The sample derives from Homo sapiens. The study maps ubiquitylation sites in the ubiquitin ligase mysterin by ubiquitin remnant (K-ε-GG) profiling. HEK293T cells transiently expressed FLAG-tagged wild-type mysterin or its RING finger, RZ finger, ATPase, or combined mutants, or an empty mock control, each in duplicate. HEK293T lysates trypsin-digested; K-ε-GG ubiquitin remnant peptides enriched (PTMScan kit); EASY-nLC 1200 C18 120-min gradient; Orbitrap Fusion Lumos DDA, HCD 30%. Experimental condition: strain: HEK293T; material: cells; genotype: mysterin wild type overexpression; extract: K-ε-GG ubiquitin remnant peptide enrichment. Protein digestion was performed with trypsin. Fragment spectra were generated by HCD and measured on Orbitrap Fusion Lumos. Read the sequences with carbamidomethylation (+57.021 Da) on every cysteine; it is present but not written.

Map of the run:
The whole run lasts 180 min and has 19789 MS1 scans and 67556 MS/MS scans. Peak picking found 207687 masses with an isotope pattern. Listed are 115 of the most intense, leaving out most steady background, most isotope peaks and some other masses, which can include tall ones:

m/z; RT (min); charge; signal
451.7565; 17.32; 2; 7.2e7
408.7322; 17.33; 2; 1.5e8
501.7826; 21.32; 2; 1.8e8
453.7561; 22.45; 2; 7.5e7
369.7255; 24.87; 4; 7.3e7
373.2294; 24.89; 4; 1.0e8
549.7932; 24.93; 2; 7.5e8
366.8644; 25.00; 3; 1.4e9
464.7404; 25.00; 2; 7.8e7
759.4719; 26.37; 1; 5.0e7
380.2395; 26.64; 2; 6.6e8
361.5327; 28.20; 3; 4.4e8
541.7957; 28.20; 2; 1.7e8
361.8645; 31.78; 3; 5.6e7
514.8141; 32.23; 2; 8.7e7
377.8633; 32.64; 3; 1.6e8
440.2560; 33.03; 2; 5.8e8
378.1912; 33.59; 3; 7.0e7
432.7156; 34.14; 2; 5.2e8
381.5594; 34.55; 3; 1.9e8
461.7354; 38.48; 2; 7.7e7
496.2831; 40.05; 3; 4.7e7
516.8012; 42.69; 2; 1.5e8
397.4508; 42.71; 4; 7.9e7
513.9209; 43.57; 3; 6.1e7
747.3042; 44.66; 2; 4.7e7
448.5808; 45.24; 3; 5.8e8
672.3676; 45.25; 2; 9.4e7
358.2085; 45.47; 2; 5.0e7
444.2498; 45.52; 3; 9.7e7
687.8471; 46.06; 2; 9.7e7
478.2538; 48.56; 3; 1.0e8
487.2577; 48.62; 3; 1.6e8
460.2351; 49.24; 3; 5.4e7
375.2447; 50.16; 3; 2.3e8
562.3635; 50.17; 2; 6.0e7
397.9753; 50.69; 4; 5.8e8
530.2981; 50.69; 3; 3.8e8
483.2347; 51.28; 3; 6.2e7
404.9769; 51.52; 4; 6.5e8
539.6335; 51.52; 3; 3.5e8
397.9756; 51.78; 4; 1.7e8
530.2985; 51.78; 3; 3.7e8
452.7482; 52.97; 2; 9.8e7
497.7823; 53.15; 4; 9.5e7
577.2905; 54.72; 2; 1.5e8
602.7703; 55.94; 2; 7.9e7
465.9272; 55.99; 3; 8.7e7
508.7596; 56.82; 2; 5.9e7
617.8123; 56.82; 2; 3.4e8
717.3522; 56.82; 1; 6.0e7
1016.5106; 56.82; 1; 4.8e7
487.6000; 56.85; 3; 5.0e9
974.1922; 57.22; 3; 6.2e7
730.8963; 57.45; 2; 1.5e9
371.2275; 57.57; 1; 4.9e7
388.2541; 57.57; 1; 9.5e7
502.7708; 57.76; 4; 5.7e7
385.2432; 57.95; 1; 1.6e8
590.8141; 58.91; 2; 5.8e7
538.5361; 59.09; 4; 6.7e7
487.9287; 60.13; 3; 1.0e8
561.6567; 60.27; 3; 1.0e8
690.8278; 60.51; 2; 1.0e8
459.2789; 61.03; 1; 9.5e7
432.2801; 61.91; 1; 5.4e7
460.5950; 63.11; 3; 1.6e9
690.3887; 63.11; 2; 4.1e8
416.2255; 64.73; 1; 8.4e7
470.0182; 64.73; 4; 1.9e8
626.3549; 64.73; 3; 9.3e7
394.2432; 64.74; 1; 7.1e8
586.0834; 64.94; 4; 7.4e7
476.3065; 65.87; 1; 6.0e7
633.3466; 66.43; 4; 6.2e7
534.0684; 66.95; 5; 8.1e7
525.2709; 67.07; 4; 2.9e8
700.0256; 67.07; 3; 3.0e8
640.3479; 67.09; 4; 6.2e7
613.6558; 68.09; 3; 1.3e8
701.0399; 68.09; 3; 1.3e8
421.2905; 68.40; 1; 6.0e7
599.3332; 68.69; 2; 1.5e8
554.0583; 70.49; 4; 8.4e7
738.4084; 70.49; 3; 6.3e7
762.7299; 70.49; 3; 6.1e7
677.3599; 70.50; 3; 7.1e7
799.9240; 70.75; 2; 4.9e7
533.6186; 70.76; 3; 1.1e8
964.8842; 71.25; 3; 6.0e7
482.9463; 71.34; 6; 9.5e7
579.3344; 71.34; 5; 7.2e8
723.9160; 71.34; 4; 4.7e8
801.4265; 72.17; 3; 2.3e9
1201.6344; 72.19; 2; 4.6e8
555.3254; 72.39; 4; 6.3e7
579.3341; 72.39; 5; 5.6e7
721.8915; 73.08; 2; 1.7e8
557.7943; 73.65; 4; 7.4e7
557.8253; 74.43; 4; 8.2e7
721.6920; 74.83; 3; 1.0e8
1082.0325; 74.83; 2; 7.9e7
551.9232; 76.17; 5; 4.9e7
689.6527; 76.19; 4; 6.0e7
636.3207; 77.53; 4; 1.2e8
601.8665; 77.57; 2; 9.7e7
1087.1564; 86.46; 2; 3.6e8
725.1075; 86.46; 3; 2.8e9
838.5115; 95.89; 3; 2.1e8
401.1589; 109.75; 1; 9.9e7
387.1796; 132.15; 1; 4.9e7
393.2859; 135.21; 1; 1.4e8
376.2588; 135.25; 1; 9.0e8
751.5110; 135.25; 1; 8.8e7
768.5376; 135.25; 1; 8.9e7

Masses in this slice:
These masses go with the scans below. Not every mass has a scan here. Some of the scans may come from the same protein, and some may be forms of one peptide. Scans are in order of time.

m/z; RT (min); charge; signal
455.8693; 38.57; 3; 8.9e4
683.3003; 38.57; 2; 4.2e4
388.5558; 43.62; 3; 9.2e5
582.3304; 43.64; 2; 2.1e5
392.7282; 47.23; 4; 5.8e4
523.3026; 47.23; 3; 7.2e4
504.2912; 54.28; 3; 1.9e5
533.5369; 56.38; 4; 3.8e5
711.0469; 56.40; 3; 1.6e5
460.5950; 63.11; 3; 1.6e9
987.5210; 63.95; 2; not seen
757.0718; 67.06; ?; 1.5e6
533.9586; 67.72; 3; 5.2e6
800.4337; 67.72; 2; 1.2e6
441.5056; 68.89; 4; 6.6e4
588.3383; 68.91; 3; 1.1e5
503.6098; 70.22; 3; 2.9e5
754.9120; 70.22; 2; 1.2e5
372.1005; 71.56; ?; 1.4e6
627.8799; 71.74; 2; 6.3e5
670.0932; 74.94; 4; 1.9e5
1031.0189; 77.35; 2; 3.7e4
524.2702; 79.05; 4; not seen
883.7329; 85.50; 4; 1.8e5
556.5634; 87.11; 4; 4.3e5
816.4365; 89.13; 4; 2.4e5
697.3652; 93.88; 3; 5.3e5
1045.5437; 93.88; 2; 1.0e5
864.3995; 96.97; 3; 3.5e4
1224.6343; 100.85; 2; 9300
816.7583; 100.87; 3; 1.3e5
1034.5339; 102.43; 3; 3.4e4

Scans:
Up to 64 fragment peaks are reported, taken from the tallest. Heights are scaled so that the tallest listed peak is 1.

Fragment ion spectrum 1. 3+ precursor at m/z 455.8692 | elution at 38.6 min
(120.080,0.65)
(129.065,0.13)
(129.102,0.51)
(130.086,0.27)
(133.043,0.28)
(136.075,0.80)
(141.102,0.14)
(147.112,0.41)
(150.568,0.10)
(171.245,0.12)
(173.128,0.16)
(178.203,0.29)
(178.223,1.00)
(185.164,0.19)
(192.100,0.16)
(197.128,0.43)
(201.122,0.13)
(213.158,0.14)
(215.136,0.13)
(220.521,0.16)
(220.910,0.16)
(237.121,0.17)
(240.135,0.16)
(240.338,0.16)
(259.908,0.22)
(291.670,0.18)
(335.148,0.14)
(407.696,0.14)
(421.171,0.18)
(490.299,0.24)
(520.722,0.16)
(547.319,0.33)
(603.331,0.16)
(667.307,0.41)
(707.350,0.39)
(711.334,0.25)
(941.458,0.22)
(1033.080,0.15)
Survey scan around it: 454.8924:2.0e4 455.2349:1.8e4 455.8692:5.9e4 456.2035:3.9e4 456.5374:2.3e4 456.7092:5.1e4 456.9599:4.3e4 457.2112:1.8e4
Assignments: y1 +K at 147.112 | y3 +K[GG]T at 490.299 | y4 +G at 547.319 | y5 +C at 707.350 | y7 +SF at 941.458 | y1-H2O at 129.102 | y1-NH3 at 130.086 | a2 at 237.121 | imm(F) at 120.080 | imm(C(cam)) at 133.043 | imm(Y) at 136.075
Hits:
  YTCSFCGK[GG]TK, 99%
Source protein: Large ribosomal subunit protein eL43 (RPL37A, P61513) (or a close relative)

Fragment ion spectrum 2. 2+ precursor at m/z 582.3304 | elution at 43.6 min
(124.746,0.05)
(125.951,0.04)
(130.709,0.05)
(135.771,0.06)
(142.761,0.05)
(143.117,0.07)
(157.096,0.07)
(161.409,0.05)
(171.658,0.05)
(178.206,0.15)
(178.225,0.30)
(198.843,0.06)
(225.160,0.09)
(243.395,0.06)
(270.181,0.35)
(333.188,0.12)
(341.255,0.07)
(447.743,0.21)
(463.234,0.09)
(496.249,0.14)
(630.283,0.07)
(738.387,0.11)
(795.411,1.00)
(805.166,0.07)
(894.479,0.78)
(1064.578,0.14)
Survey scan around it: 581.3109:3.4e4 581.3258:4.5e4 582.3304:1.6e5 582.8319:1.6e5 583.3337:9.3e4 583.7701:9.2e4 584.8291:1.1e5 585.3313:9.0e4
Assignments: y3 +GTR at 333.188 | y4 +Y at 496.249 | y5 +K[GG] at 738.387 | y6 +G at 795.411 | y7 +V at 894.479 | y7 2+ at 447.743 | y9 +GI at 1064.578 | b2 +VG at 157.096 | b3 +I at 270.181
Hits:
  VGIVGK[GG]YGTR, 99%
Source protein: Large ribosomal subunit protein eL43 (RPL37A, P61513)

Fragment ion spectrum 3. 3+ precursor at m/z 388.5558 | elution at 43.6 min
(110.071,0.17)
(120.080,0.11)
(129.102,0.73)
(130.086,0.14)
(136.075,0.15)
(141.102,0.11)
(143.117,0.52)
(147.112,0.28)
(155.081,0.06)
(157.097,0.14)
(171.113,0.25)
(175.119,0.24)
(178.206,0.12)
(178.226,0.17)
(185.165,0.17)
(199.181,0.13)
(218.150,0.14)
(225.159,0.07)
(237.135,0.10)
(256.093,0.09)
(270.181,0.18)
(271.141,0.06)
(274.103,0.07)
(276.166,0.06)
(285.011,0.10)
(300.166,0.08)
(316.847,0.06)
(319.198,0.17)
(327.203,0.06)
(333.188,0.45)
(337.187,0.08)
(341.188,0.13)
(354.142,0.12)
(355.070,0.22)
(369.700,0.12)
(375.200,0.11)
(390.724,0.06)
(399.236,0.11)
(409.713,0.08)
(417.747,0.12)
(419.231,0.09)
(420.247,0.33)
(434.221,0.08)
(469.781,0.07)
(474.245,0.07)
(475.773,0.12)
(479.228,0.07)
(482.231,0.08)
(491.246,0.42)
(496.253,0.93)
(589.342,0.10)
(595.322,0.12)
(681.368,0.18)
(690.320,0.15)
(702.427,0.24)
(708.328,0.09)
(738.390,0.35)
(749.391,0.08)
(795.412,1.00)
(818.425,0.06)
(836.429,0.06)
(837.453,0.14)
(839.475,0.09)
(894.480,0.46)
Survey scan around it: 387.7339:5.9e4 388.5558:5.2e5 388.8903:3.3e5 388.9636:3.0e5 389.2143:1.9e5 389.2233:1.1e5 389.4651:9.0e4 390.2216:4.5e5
The same neutral mass as scan 2, at another charge and at about the same time. The peaks in common include scan 2's b2, b3, y3, y4, y5, y6 and y7.
Assignments: y1 +R at 175.119 | y2 +T at 276.166 | y3 +G at 333.188 | y4 +Y at 496.253 | y5 +K[GG] at 738.390 | y5 2+ at 369.700 | y6 +G at 795.412 | y7 +V at 894.480 | b2 +VG at 157.097 | b3 +I at 270.181 | y4-NH3 at 479.228 | a2 at 129.102 | internal-GI-CO at 143.117 | internal-GI at 171.113 | internal-GK[GG] at 300.166 | internal-GIVG at 327.203 | internal-VGK[GG] at 399.236 | imm(Y) at 136.075
Hits:
  VGIVGK[GG]YGTR, 99%
Source protein: Large ribosomal subunit protein eL43 (RPL37A, P61513)

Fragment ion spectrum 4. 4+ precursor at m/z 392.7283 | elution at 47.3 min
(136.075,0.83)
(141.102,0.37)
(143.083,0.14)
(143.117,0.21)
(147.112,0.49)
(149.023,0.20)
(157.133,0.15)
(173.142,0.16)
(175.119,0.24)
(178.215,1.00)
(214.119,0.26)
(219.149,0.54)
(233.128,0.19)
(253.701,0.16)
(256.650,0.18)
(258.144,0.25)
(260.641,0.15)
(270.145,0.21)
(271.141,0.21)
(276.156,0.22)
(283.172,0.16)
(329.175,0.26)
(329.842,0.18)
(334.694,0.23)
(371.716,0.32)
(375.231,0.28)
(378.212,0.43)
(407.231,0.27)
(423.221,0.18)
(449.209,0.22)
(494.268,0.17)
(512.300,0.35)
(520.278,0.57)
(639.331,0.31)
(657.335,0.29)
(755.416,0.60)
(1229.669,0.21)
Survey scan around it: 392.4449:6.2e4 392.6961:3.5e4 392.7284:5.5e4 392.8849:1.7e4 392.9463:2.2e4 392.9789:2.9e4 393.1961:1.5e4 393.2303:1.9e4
Assignments: y1 +R at 175.119 | y3 +TV at 375.231 | y4 2+ +H at 256.650 | y6 2+ +GV at 334.694 | y7 +S at 755.416 | y7 2+ at 378.212 | b3-H2O at 270.145 | internal-ISG at 258.144
Hits:
  STVVK[GG]AISGVHTVR, 90%
Source protein: Eukaryotic translation initiation factor 2 subunit 3 (EIF2S3, P41091) (or a close relative)

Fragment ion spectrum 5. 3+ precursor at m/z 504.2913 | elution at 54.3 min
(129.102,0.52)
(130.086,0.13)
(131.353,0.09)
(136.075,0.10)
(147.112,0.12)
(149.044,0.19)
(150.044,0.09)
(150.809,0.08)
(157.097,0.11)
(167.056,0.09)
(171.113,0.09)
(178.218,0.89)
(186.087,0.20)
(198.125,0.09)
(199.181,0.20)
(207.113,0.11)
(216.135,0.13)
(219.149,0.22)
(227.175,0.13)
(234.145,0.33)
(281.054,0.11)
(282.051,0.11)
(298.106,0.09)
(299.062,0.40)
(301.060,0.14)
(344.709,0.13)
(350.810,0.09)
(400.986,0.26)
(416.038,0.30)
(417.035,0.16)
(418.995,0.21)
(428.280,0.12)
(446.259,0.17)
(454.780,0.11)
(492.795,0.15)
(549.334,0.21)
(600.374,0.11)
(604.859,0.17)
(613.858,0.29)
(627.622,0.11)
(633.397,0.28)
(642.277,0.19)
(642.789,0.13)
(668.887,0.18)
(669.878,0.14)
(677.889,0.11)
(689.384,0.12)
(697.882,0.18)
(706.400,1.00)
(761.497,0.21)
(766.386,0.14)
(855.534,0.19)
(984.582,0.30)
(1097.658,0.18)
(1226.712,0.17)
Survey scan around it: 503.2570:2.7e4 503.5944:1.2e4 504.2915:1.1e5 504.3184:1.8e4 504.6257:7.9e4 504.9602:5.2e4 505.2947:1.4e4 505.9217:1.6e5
Assignments: y1 +K at 147.112 | y2 +S at 234.145 | y6 at 600.374 | y8 +VR at 855.534 | y8 2+ at 428.280 | y9 +E at 984.582 | y9 2+ at 492.795 | y10 +I at 1097.658 | y10 2+ at 549.334 | y11 +E at 1226.712 | y11 2+ at 613.858 | y12 2+ +Q at 677.889 | y13 2+ +G at 706.400 | b2 +VG at 157.097 | y1-NH3 at 130.086 | y2-H2O at 216.135 | y11-H2O 2+ at 604.859 | y12-H2O 2+ at 668.887 | y13-NH3 2+ at 697.882 | a2 at 129.102 | internal-GI at 171.113 | internal-GQ at 186.087
Hits:
  VGQEIEVRPGIVSK, 99%
Source protein: Eukaryotic translation initiation factor 2 subunit 3 (EIF2S3, P41091)

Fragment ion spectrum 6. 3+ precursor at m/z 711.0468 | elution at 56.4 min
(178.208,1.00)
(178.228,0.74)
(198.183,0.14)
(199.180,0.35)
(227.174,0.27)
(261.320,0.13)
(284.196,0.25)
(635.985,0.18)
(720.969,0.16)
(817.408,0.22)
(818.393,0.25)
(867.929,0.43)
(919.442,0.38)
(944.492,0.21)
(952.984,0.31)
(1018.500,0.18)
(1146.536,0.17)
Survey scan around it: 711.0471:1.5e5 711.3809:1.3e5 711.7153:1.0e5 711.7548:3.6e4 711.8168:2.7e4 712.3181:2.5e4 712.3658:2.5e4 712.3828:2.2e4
Assignments: y8 at 919.442 | y9 +V at 1018.500 | y14 2+ at 817.408 | y15 2+ +T at 867.929 | y17 2+ +GL at 952.984 | b2 +LL at 227.174 | b3 +G at 284.196 | a2 at 199.180
Hits:
  LLGLTGSTK[GG]QVAQASHSYR, 90%
Source protein: Protein SCO2 homolog, mitochondrial (SCO2, O43819)

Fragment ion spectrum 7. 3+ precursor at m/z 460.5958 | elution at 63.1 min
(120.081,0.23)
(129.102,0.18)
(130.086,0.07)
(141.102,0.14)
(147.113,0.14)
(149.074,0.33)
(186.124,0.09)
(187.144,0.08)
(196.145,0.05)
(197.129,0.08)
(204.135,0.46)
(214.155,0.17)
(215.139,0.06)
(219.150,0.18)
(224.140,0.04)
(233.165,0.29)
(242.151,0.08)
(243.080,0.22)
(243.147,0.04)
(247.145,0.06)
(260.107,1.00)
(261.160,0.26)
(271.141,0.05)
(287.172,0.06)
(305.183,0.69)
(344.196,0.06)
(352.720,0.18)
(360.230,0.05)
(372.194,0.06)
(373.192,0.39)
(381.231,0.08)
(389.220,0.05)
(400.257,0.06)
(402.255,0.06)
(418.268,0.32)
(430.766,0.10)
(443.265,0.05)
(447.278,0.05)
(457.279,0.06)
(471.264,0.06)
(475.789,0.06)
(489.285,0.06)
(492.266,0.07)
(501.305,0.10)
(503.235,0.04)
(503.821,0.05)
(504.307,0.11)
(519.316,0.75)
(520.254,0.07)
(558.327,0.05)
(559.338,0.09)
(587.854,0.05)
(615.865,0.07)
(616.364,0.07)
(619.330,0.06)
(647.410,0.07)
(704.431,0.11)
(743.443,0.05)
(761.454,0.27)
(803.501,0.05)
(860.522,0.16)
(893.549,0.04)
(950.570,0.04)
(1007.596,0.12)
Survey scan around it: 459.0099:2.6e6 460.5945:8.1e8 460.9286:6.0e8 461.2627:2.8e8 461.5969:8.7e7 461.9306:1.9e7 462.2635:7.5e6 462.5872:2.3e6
Assignments: y1 +K at 147.113 | y2 +G at 204.135 | y3 +T at 305.183 | y4 +L at 418.268 | y5 +T at 519.316 | y6 +K at 647.410 | y8 +FV at 893.549 | y8 2+ at 447.278 | y9 2+ +I at 503.821 | y1-H2O at 129.102 | y1-NH3 at 130.086 | y2-H2O at 186.124 | y3-H2O at 287.172 | y4-H2O at 400.257 | y5-H2O at 501.305 | y10-NH3 2+ at 559.338 | internal-IFV at 360.230 | internal-MQI at 373.192 | internal-QIF at 389.220 | imm(F) at 120.081
Hits:
  GGMQIFVKTLTGK, 99%
Source protein: Polyubiquitin-C (UBC, P0CG48) (or a close relative)

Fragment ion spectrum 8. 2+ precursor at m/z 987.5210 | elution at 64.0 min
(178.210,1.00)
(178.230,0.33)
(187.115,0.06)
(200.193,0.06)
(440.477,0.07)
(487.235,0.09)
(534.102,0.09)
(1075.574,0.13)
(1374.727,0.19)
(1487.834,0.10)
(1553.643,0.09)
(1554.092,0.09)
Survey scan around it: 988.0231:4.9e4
Assignments: y11 at 1075.574 | y13 +GK[GG] at 1374.727 | y14 +L at 1487.834 | b4 at 487.235
Hits:
  MVQQLGK[GG]AEAAALTETAK, 60%
Source protein: ATP-binding cassette sub-family C member 4 (ABCC4, O15439), if the peptide is right

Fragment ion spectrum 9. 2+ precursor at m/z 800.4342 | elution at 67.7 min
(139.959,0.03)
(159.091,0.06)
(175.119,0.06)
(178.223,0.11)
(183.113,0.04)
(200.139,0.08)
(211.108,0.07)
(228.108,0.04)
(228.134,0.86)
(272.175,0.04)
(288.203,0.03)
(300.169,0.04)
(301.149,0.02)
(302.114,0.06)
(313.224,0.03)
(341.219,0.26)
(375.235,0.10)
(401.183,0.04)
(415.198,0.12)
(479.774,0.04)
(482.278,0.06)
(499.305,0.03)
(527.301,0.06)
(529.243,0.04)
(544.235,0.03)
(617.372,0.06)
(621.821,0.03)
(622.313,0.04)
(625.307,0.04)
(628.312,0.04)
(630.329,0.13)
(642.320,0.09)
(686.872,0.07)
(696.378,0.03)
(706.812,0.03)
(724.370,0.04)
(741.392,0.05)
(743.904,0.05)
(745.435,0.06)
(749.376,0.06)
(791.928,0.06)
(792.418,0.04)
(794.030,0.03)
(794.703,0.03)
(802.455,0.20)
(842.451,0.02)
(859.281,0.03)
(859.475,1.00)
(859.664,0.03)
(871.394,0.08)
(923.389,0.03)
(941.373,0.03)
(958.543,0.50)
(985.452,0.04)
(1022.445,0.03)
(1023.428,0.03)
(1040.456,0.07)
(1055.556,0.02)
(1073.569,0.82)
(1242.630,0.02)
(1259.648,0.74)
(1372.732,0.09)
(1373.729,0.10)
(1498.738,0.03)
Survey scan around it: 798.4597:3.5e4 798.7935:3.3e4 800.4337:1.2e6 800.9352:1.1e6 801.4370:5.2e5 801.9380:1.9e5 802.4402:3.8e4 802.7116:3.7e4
Assignments: y1 +R at 175.119 | y2 +L at 288.203 | y3 +S at 375.235 | y4 +K[GG] at 617.372 | y5 +Q at 745.435 | y6 +G at 802.455 | y7 +G at 859.475 | y8 +V at 958.543 | y8 2+ at 479.774 | y9 +D at 1073.569 | y10 +W at 1259.648 | y10 2+ at 630.329 | y11 +I at 1372.732 | y11 2+ at 686.872 | b2 +LN at 228.134 | b3 +I at 341.219 | b4 +W at 527.301 | b5 +D at 642.320 | b6 +V at 741.392 | y7-NH3 at 842.451 | y9-H2O at 1055.556 | y10-NH3 at 1242.630 | y10-NH3 2+ at 621.821 | b2-NH3 at 211.108 | b6-NH3 at 724.370 | a2 at 200.139 | a3 at 313.224 | a4 at 499.305 | precursor-NH3 2+ at 791.928 | internal-IW-CO at 272.175 | internal-IW at 300.169 | internal-WD at 302.114 | internal-WDV at 401.183 | internal-IWD at 415.198 | internal-NIWD at 529.243 | imm(W) at 159.091 | y11 iso1 at 1373.729
Hits:
  LNIWDVGGQK[GG]SLR, 99%
Source protein: ADP-ribosylation factor-like protein 2 (ARL2, P36404)

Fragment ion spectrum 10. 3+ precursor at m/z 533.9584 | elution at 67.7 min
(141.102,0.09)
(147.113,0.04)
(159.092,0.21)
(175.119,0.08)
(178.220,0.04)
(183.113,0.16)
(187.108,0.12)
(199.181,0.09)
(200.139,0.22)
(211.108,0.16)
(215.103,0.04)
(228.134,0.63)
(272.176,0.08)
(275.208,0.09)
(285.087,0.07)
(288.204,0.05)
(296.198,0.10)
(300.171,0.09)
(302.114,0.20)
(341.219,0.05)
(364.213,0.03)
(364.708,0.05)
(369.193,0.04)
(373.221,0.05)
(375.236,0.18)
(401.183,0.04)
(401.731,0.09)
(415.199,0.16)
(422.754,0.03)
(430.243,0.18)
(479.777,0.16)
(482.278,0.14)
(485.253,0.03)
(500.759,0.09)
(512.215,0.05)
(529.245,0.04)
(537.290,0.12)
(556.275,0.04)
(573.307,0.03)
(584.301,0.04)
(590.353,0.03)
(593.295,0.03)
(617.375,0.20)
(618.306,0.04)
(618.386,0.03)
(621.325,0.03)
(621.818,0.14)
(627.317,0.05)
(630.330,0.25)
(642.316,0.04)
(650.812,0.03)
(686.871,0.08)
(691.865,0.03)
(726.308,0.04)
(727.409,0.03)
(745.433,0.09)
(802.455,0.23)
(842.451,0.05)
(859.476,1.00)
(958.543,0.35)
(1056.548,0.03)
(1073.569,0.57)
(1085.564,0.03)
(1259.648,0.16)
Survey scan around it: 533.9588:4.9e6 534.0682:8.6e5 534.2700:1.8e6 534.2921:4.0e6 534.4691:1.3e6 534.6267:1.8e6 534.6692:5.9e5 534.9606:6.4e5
The same neutral mass as scan 9, at another charge and at about the same time. Shared peaks include that scan's y6, y7, y8, y8 2+, y9, y10, y10 2+ and y11 2+.
Assignments: y1 +R at 175.119 | y2 +L at 288.204 | y3 +S at 375.236 | y4 +K[GG] at 617.375 | y5 +Q at 745.433 | y5 2+ at 373.221 | y6 +G at 802.455 | y6 2+ at 401.731 | y7 +G at 859.476 | y7 2+ at 430.243 | y8 +V at 958.543 | y8 2+ at 479.777 | y9 +D at 1073.569 | y9 2+ at 537.290 | y10 +W at 1259.648 | y10 2+ at 630.330 | y11 2+ +I at 686.871 | b2 +LN at 228.134 | b3 +I at 341.219 | y5-H2O 2+ at 364.213 | y5-NH3 2+ at 364.708 | y7-NH3 at 842.451 | y9-NH3 at 1056.548 | y10-H2O 2+ at 621.325 | y10-NH3 2+ at 621.818 | b2-NH3 at 211.108 | a2 at 200.139 | internal-DV-CO at 187.108 | internal-DV at 215.103 | internal-IW-CO at 272.176 | internal-IW at 300.171 | internal-WD at 302.114 | internal-WDV at 401.183 | internal-IWD at 415.199 | internal-NIWD at 529.245 | imm(W) at 159.092
Hits:
  LNIWDVGGQK[GG]SLR, 99%
Source protein: ADP-ribosylation factor-like protein 2 (ARL2, P36404)

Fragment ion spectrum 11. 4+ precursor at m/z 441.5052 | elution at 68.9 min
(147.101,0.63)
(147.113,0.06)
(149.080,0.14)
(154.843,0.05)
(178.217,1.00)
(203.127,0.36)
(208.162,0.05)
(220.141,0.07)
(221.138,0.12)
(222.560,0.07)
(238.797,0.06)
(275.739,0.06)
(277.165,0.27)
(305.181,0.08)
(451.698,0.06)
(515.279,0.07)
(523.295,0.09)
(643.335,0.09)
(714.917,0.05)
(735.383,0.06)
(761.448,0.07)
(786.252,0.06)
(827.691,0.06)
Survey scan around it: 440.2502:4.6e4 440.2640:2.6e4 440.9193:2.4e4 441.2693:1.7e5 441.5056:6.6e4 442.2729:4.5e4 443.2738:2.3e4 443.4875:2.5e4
Assignments: y1 +K at 147.113 | y3 +TG at 305.181 | y6 +K[GG]TL at 761.448 | b5 at 515.279 | b6 +Q at 643.335
Hits:
  LRGGMQIFVK[GG]TLTGK, 85%
Source protein: Polyubiquitin-C (UBC, P0CG48) (or a close relative)

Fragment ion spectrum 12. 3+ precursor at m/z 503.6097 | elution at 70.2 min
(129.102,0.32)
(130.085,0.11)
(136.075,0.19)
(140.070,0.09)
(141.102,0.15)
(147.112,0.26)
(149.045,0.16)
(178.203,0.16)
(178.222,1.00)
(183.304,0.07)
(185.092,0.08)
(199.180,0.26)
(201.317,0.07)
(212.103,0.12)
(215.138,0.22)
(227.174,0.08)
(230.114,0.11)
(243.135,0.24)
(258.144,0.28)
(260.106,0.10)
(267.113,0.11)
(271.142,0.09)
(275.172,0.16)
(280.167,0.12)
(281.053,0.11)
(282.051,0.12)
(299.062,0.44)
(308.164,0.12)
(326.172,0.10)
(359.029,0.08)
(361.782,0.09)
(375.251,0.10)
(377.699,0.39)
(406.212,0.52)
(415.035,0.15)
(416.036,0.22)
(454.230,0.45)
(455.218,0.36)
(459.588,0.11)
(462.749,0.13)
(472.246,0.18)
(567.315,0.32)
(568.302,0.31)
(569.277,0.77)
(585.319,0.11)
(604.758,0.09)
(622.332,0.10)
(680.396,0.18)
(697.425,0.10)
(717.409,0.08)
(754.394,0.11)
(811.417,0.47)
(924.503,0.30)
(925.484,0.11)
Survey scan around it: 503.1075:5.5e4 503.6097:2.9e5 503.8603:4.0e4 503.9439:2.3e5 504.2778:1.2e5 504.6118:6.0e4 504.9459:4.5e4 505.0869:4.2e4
Assignments: y1 +K at 147.112 | y2 +Q at 275.172 | y3 +M at 406.212 | y4 +Y at 569.277 | y5 +K[GG] at 811.417 | y6 +L at 924.503 | y6 2+ at 462.749 | b2 +QT at 230.114 | b4 +LE at 472.246 | b5 +I at 585.319 | y1-H2O at 129.102 | y1-NH3 at 130.085 | y2-NH3 at 258.144 | b2-H2O at 212.103 | b3-NH3 at 326.172 | b4-H2O at 454.230 | b4-NH3 at 455.218 | b5-H2O at 567.315 | b5-NH3 at 568.302 | b6-H2O at 680.396 | internal-IL-CO at 199.180 | internal-TL at 215.138 | internal-IL at 227.174 | internal-LE at 243.135 | internal-MQ at 260.106 | imm(Y) at 136.075
Hits:
  QTLEILK[GG]YMQK, 99%
Source protein: Prefoldin subunit 3 (VBP1, P61758)

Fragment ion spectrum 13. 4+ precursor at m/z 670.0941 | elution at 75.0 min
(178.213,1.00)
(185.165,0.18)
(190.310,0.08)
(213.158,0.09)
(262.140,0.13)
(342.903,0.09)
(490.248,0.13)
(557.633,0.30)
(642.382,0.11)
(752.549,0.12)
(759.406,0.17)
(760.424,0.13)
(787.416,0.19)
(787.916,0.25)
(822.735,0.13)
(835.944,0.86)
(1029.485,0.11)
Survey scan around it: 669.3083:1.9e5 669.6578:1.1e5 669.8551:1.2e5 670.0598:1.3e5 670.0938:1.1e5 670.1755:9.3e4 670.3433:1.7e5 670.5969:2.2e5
Assignments: y2 +DK at 262.140 | y6 at 642.382 | y14 2+ at 787.416 | y15 2+ +P at 835.944 | y15 3+ at 557.633 | b2 +VL at 213.158 | a2 at 185.165 | y14 2+ iso1 at 787.916
Hits:
  VLM[Oxidation]EK[GG]EFPGFLENQKDPLAVDK, 60%
Source protein: Protein S100-A10 (S100A10, P60903), if the peptide is right

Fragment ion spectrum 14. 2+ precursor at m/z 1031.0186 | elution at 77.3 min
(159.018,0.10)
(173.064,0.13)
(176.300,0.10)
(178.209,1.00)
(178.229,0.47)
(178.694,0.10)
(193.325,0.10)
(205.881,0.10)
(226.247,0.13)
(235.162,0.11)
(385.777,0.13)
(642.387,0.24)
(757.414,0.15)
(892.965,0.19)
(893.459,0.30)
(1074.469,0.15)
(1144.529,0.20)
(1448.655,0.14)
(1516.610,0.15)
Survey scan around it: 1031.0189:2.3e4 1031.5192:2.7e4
Assignments: y6 at 642.387 | y7 +D at 757.414 | y15 2+ at 892.965 | y15 2+ iso1 at 893.459
Hits:
  EFPGFLENQK[GG]DPLAVDK, 60%
Source protein: Protein S100-A10 (S100A10, P60903), if the peptide is right

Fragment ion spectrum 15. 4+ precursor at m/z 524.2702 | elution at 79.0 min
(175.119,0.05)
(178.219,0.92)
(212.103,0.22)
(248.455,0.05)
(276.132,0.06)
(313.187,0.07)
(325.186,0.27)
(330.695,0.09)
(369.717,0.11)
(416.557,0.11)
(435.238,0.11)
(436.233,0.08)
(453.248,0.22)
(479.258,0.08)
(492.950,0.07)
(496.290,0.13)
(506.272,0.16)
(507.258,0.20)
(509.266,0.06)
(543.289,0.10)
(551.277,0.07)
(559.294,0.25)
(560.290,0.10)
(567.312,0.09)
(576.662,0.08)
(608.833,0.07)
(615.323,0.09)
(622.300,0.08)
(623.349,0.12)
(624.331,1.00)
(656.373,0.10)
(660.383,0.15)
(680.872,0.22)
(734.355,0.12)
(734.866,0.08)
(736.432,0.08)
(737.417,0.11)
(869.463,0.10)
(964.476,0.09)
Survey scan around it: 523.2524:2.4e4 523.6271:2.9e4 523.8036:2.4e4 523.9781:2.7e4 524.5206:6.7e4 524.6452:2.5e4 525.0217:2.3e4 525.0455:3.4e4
Assignments: y1 +R at 175.119 | y6 2+ at 369.717 | y7 +M at 869.463 | y7 2+ at 435.238 | y9 2+ +TF at 559.294 | y10 2+ +V at 608.833 | b2 +NP at 212.103 | b3-H2O at 436.233
Hits:
  NPK[GG]GFGYVTFMHLEALR, 90%
Source protein: TNF receptor-associated factor 6 (TRAF6, Q9Y4K3)

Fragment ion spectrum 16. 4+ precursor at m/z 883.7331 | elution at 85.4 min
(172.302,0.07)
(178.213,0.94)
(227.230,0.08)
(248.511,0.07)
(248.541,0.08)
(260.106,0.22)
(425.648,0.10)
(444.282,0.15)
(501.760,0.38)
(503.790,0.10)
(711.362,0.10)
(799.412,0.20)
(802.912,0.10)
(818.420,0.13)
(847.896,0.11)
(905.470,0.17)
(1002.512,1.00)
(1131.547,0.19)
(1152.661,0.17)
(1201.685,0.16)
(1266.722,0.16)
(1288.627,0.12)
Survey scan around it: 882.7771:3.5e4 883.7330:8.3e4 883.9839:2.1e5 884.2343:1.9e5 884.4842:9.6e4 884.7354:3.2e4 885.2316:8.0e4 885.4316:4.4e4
Assignments: y7 at 818.420 | y8 +S at 905.470 | y9 +P at 1002.512 | y9 2+ at 501.760 | y10 +E at 1131.547 | internal-KTIT at 444.282
Hits:
  LRGGMQIFVK[GG]TLTGKTITLEVEPSDTIENVK, 30%
  LRGGMQIFVKTLTGK[GG]TITLEVEPSDTIENVK, 30%
The doubt is over which residue is modified.
Source protein: Polyubiquitin-C (UBC, P0CG48) (or a close relative), if the peptide is right

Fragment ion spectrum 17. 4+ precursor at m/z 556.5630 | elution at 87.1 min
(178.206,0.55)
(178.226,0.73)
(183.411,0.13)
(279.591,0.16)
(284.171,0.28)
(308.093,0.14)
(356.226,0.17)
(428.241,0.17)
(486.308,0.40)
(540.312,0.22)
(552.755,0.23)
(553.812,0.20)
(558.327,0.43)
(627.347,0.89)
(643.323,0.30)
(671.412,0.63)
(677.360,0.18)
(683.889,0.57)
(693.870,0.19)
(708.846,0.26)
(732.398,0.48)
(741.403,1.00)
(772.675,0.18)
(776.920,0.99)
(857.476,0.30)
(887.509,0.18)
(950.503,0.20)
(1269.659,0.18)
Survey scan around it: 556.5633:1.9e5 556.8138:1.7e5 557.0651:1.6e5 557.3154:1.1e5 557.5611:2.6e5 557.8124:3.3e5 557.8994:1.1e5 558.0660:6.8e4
Assignments: y2 +HK at 284.171 | y5 +DLM at 643.323 | y9 2+ at 553.812 | y10 2+ +F at 627.347 | y11 2+ +L at 683.889 | y12 2+ +D at 741.403 | y13 2+ +A at 776.920 | b2 +K[GG]L at 356.226 | b4 +TT at 558.327 | b5 +L at 671.412 | b7 +AD at 857.476 | y12-H2O 2+ at 732.398 | b4-H2O at 540.312
Hits:
  K[GG]LTTLADLFRPPIDLMHK, 99%
Source protein: UBX domain-containing protein 7 (UBXN7, O94888)

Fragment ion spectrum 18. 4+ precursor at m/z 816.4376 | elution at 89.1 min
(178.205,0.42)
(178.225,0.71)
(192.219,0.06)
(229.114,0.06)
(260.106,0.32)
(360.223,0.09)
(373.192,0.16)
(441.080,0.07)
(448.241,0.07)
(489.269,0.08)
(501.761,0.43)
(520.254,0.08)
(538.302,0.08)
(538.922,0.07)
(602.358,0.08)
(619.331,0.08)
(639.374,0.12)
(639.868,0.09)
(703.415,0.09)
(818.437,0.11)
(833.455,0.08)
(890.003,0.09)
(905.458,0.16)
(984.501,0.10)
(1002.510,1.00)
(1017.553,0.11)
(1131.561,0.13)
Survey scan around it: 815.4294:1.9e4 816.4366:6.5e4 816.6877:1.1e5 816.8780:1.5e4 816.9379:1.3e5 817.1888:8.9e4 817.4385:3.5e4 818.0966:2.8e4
Assignments: y3 +NVK at 360.223 | y4 +E at 489.269 | y5 +I at 602.358 | y7 +DT at 818.437 | y8 +S at 905.458 | y9 +P at 1002.510 | y9 2+ at 501.761 | y10 +E at 1131.561 | b10 2+ at 538.302 | y9-H2O at 984.501 | internal-MQ at 260.106 | internal-MQI at 373.192
Hits:
  GGMQIFVKTLTGK[GG]TITLEVEPSDTIENVK, 60%
  GGMQIFVK[GG]TLTGKTITLEVEPSDTIENVK, 30%
The doubt is over which residue is modified.
Source protein: Polyubiquitin-C (UBC, P0CG48) (or a close relative)

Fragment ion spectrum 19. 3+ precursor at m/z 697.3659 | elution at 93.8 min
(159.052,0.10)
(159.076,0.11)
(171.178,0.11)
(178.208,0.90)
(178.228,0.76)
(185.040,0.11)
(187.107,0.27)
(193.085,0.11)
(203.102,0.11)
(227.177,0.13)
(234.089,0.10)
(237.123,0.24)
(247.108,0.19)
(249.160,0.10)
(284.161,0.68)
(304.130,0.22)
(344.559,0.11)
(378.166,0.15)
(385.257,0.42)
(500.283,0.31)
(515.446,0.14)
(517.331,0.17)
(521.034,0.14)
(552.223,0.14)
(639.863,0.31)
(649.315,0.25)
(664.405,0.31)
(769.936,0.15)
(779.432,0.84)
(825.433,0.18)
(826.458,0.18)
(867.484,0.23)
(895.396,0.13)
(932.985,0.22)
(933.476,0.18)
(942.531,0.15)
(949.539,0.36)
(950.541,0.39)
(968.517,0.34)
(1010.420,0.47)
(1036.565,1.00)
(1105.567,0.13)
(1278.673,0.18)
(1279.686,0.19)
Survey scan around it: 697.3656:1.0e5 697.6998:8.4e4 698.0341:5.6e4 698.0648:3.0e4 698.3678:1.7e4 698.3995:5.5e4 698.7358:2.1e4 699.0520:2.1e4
Assignments: y5 at 517.331 | y6 +F at 664.405 | y7 +D at 779.432 | y9 +GI at 949.539 | y10 +S at 1036.565 | y11 2+ +K[GG] at 639.863 | y13 2+ +FL at 769.936 | b2 +GT at 159.076 | b5 +YTE at 552.223 | y14-H2O 2+ at 825.433 | b3-H2O at 304.130 | internal-TEF at 378.166 | internal-LK[GG]SG at 500.283 | y9 iso1 at 950.541
Hits:
  GTYTEFLK[GG]SGIDFGSLLK, 90%
Source protein: ATP-binding cassette sub-family C member 4 (ABCC4, O15439)

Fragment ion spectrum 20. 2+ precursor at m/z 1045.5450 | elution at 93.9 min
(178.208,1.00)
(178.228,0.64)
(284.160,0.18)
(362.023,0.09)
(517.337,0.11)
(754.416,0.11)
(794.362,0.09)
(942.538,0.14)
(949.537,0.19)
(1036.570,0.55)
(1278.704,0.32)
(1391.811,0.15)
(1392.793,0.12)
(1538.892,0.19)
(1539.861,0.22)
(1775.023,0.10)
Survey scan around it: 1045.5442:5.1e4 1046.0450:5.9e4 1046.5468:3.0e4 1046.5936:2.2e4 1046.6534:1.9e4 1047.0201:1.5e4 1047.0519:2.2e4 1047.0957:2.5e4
The same neutral mass as scan 19, at another charge and at about the same time. The peaks in common include scan 19's y5, y9 and y10.
Assignments: y5 at 517.337 | y9 at 949.537 | y10 +S at 1036.570 | y11 +K[GG] at 1278.704
Hits:
  GTYTEFLK[GG]SGIDFGSLLK, 90%
Source protein: ATP-binding cassette sub-family C member 4 (ABCC4, O15439)

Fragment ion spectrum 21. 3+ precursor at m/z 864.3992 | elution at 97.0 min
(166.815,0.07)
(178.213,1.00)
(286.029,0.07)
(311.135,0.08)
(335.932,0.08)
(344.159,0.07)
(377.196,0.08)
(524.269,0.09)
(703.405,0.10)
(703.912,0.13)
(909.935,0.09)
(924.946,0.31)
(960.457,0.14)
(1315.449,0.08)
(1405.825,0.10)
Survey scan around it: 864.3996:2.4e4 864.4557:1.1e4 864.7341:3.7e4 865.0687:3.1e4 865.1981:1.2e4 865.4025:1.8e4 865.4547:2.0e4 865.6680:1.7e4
Assignments: y3 +TEK at 377.196 | y4 +F at 524.269 | y14 2+ at 924.946 | y15 2+ +A at 960.457
Hits:
  ETMYFAPSMK[GG]DFTQYIFTEK, 55%
Source protein: H/ACA ribonucleoprotein complex non-core subunit NAF1 (NAF1, Q96HR8), if the peptide is right

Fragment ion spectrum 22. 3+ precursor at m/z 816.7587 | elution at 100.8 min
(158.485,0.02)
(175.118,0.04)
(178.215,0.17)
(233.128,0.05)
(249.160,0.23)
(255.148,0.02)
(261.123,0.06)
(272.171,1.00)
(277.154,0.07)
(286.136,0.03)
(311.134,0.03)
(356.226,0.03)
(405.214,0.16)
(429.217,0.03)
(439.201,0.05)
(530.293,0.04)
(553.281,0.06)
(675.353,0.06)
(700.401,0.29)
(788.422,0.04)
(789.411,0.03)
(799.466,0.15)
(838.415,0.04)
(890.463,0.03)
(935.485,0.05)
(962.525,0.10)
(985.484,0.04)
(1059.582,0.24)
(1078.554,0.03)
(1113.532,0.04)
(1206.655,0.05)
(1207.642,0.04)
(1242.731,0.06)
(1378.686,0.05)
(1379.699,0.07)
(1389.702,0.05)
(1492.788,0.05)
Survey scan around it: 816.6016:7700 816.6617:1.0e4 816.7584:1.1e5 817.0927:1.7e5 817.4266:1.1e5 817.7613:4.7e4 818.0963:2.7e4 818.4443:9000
Assignments: y1 +R at 175.118 | y2 +P at 272.171 | y6 at 700.401 | y7 +V at 799.466 | y8 +Y at 962.525 | y9 +P at 1059.582 | y9 2+ at 530.293 | y10 +F at 1206.655 | y12 +GD at 1378.686 | b2 +YI at 277.154 | b3 +Q at 405.214 | b10 at 1389.702 | y2-NH3 at 255.148 | a2 at 249.160 | internal-PY-CO at 233.128 | internal-PY at 261.123 | internal-K[GG]L at 356.226 | y12 iso1 at 1379.699
Hits:
  YIQFYK[GG]LGDFPYVSILDPR, 99%
Source protein: UBX domain-containing protein 7 (UBXN7, O94888)

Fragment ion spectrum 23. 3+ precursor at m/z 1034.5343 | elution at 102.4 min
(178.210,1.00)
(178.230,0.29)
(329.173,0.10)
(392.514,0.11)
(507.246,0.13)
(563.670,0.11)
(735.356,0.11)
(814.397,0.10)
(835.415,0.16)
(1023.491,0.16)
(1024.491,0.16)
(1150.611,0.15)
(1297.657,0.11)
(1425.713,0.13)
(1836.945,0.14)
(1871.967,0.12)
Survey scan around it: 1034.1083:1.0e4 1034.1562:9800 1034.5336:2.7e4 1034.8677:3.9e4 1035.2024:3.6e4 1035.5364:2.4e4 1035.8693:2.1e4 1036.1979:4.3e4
Assignments: y9 at 835.415 | y12 +TTI at 1150.611 | y13 +F at 1297.657 | y14 +Q at 1425.713 | y18 at 1836.945 | b12 at 1023.491 | b12 iso1 at 1024.491
Hits:
  [Acetyl]-AAHGGSAASSALK[GG]GLIQQFTTITGASESVGK, 60%
Source protein: UBX domain-containing protein 7 (UBXN7, O94888), if the peptide is right

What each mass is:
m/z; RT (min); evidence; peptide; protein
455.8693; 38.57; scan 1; YTCSFCGK[GG]TK; RPL37A (or a close relative)
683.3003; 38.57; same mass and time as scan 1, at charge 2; YTCSFCGK[GG]TK; RPL37A (or a close relative)
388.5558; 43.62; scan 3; VGIVGK[GG]YGTR; RPL37A
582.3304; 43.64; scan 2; VGIVGK[GG]YGTR; RPL37A
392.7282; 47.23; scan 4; STVVK[GG]AISGVHTVR; EIF2S3 (or a close relative)
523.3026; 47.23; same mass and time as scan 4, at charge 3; STVVK[GG]AISGVHTVR; EIF2S3 (or a close relative)
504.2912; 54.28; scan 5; VGQEIEVRPGIVSK; EIF2S3
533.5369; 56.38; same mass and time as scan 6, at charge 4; LLGLTGSTK[GG]QVAQASHSYR; SCO2
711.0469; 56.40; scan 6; LLGLTGSTK[GG]QVAQASHSYR; SCO2
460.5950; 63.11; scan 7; GGMQIFVKTLTGK; UBC (or a close relative)
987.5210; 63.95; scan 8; MVQQLGK[GG]AEAAALTETAK (uncertain); ABCC4, if the peptide is right
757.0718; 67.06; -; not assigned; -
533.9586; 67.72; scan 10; LNIWDVGGQK[GG]SLR; ARL2
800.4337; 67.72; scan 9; LNIWDVGGQK[GG]SLR; ARL2
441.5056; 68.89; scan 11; LRGGMQIFVK[GG]TLTGK; UBC (or a close relative)
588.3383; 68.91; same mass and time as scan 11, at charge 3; LRGGMQIFVK[GG]TLTGK; UBC (or a close relative)
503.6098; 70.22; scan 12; QTLEILK[GG]YMQK; VBP1
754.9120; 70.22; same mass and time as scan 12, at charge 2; QTLEILK[GG]YMQK; VBP1
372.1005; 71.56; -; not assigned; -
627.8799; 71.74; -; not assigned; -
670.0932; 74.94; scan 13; VLM[Oxidation]EK[GG]EFPGFLENQKDPLAVDK (uncertain); S100A10, if the peptide is right
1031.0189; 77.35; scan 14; EFPGFLENQK[GG]DPLAVDK (uncertain); S100A10, if the peptide is right
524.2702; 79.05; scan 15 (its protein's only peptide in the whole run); NPK[GG]GFGYVTFMHLEALR; TRAF6 (rests on one peptide)
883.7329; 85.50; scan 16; LRGGMQIFVK[GG]TLTGKTITLEVEPSDTIENVK (only a guess); UBC (or a close relative), if the peptide is right
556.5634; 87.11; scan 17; K[GG]LTTLADLFRPPIDLMHK; UBXN7
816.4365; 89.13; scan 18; GGMQIFVKTLTGK[GG]TITLEVEPSDTIENVK (site uncertain); UBC (or a close relative)
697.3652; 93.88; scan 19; GTYTEFLK[GG]SGIDFGSLLK; ABCC4
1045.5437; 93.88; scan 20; GTYTEFLK[GG]SGIDFGSLLK; ABCC4
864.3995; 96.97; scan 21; ETMYFAPSMK[GG]DFTQYIFTEK (uncertain); NAF1, if the peptide is right
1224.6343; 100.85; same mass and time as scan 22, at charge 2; YIQFYK[GG]LGDFPYVSILDPR; UBXN7
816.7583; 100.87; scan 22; YIQFYK[GG]LGDFPYVSILDPR; UBXN7
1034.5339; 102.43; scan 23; [Acetyl]-AAHGGSAASSALK[GG]GLIQQFTTITGASESVGK (uncertain); UBXN7, if the peptide is right

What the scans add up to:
- Scans 1, 2 and 3: 2 peptides of Large ribosomal subunit protein eL43 (RPL37A, P61513). These scans cover residues 8-17 and 37-46 of its 92 residues. 1 of the peptides could also come from a close relative.
- Scans 4 and 5: 2 peptides of Eukaryotic translation initiation factor 2 subunit 3 (EIF2S3, P41091). These scans cover residues 55-68 and 290-303 of its 472 residues. 1 of the peptides could also come from a close relative.
- Scans 7, 11 and 18: 3 peptides of Polyubiquitin-C (UBC, P0CG48). These scans cover residues 73-103 of its 685 residues. Each could also come from a close relative. Scan 16 may belong here too.
- Scans 17 and 22: 2 peptides of UBX domain-containing protein 7 (UBXN7, O94888). These scans cover residues 134-151 and 216-234 of its 489 residues. Scan 23 may belong here too.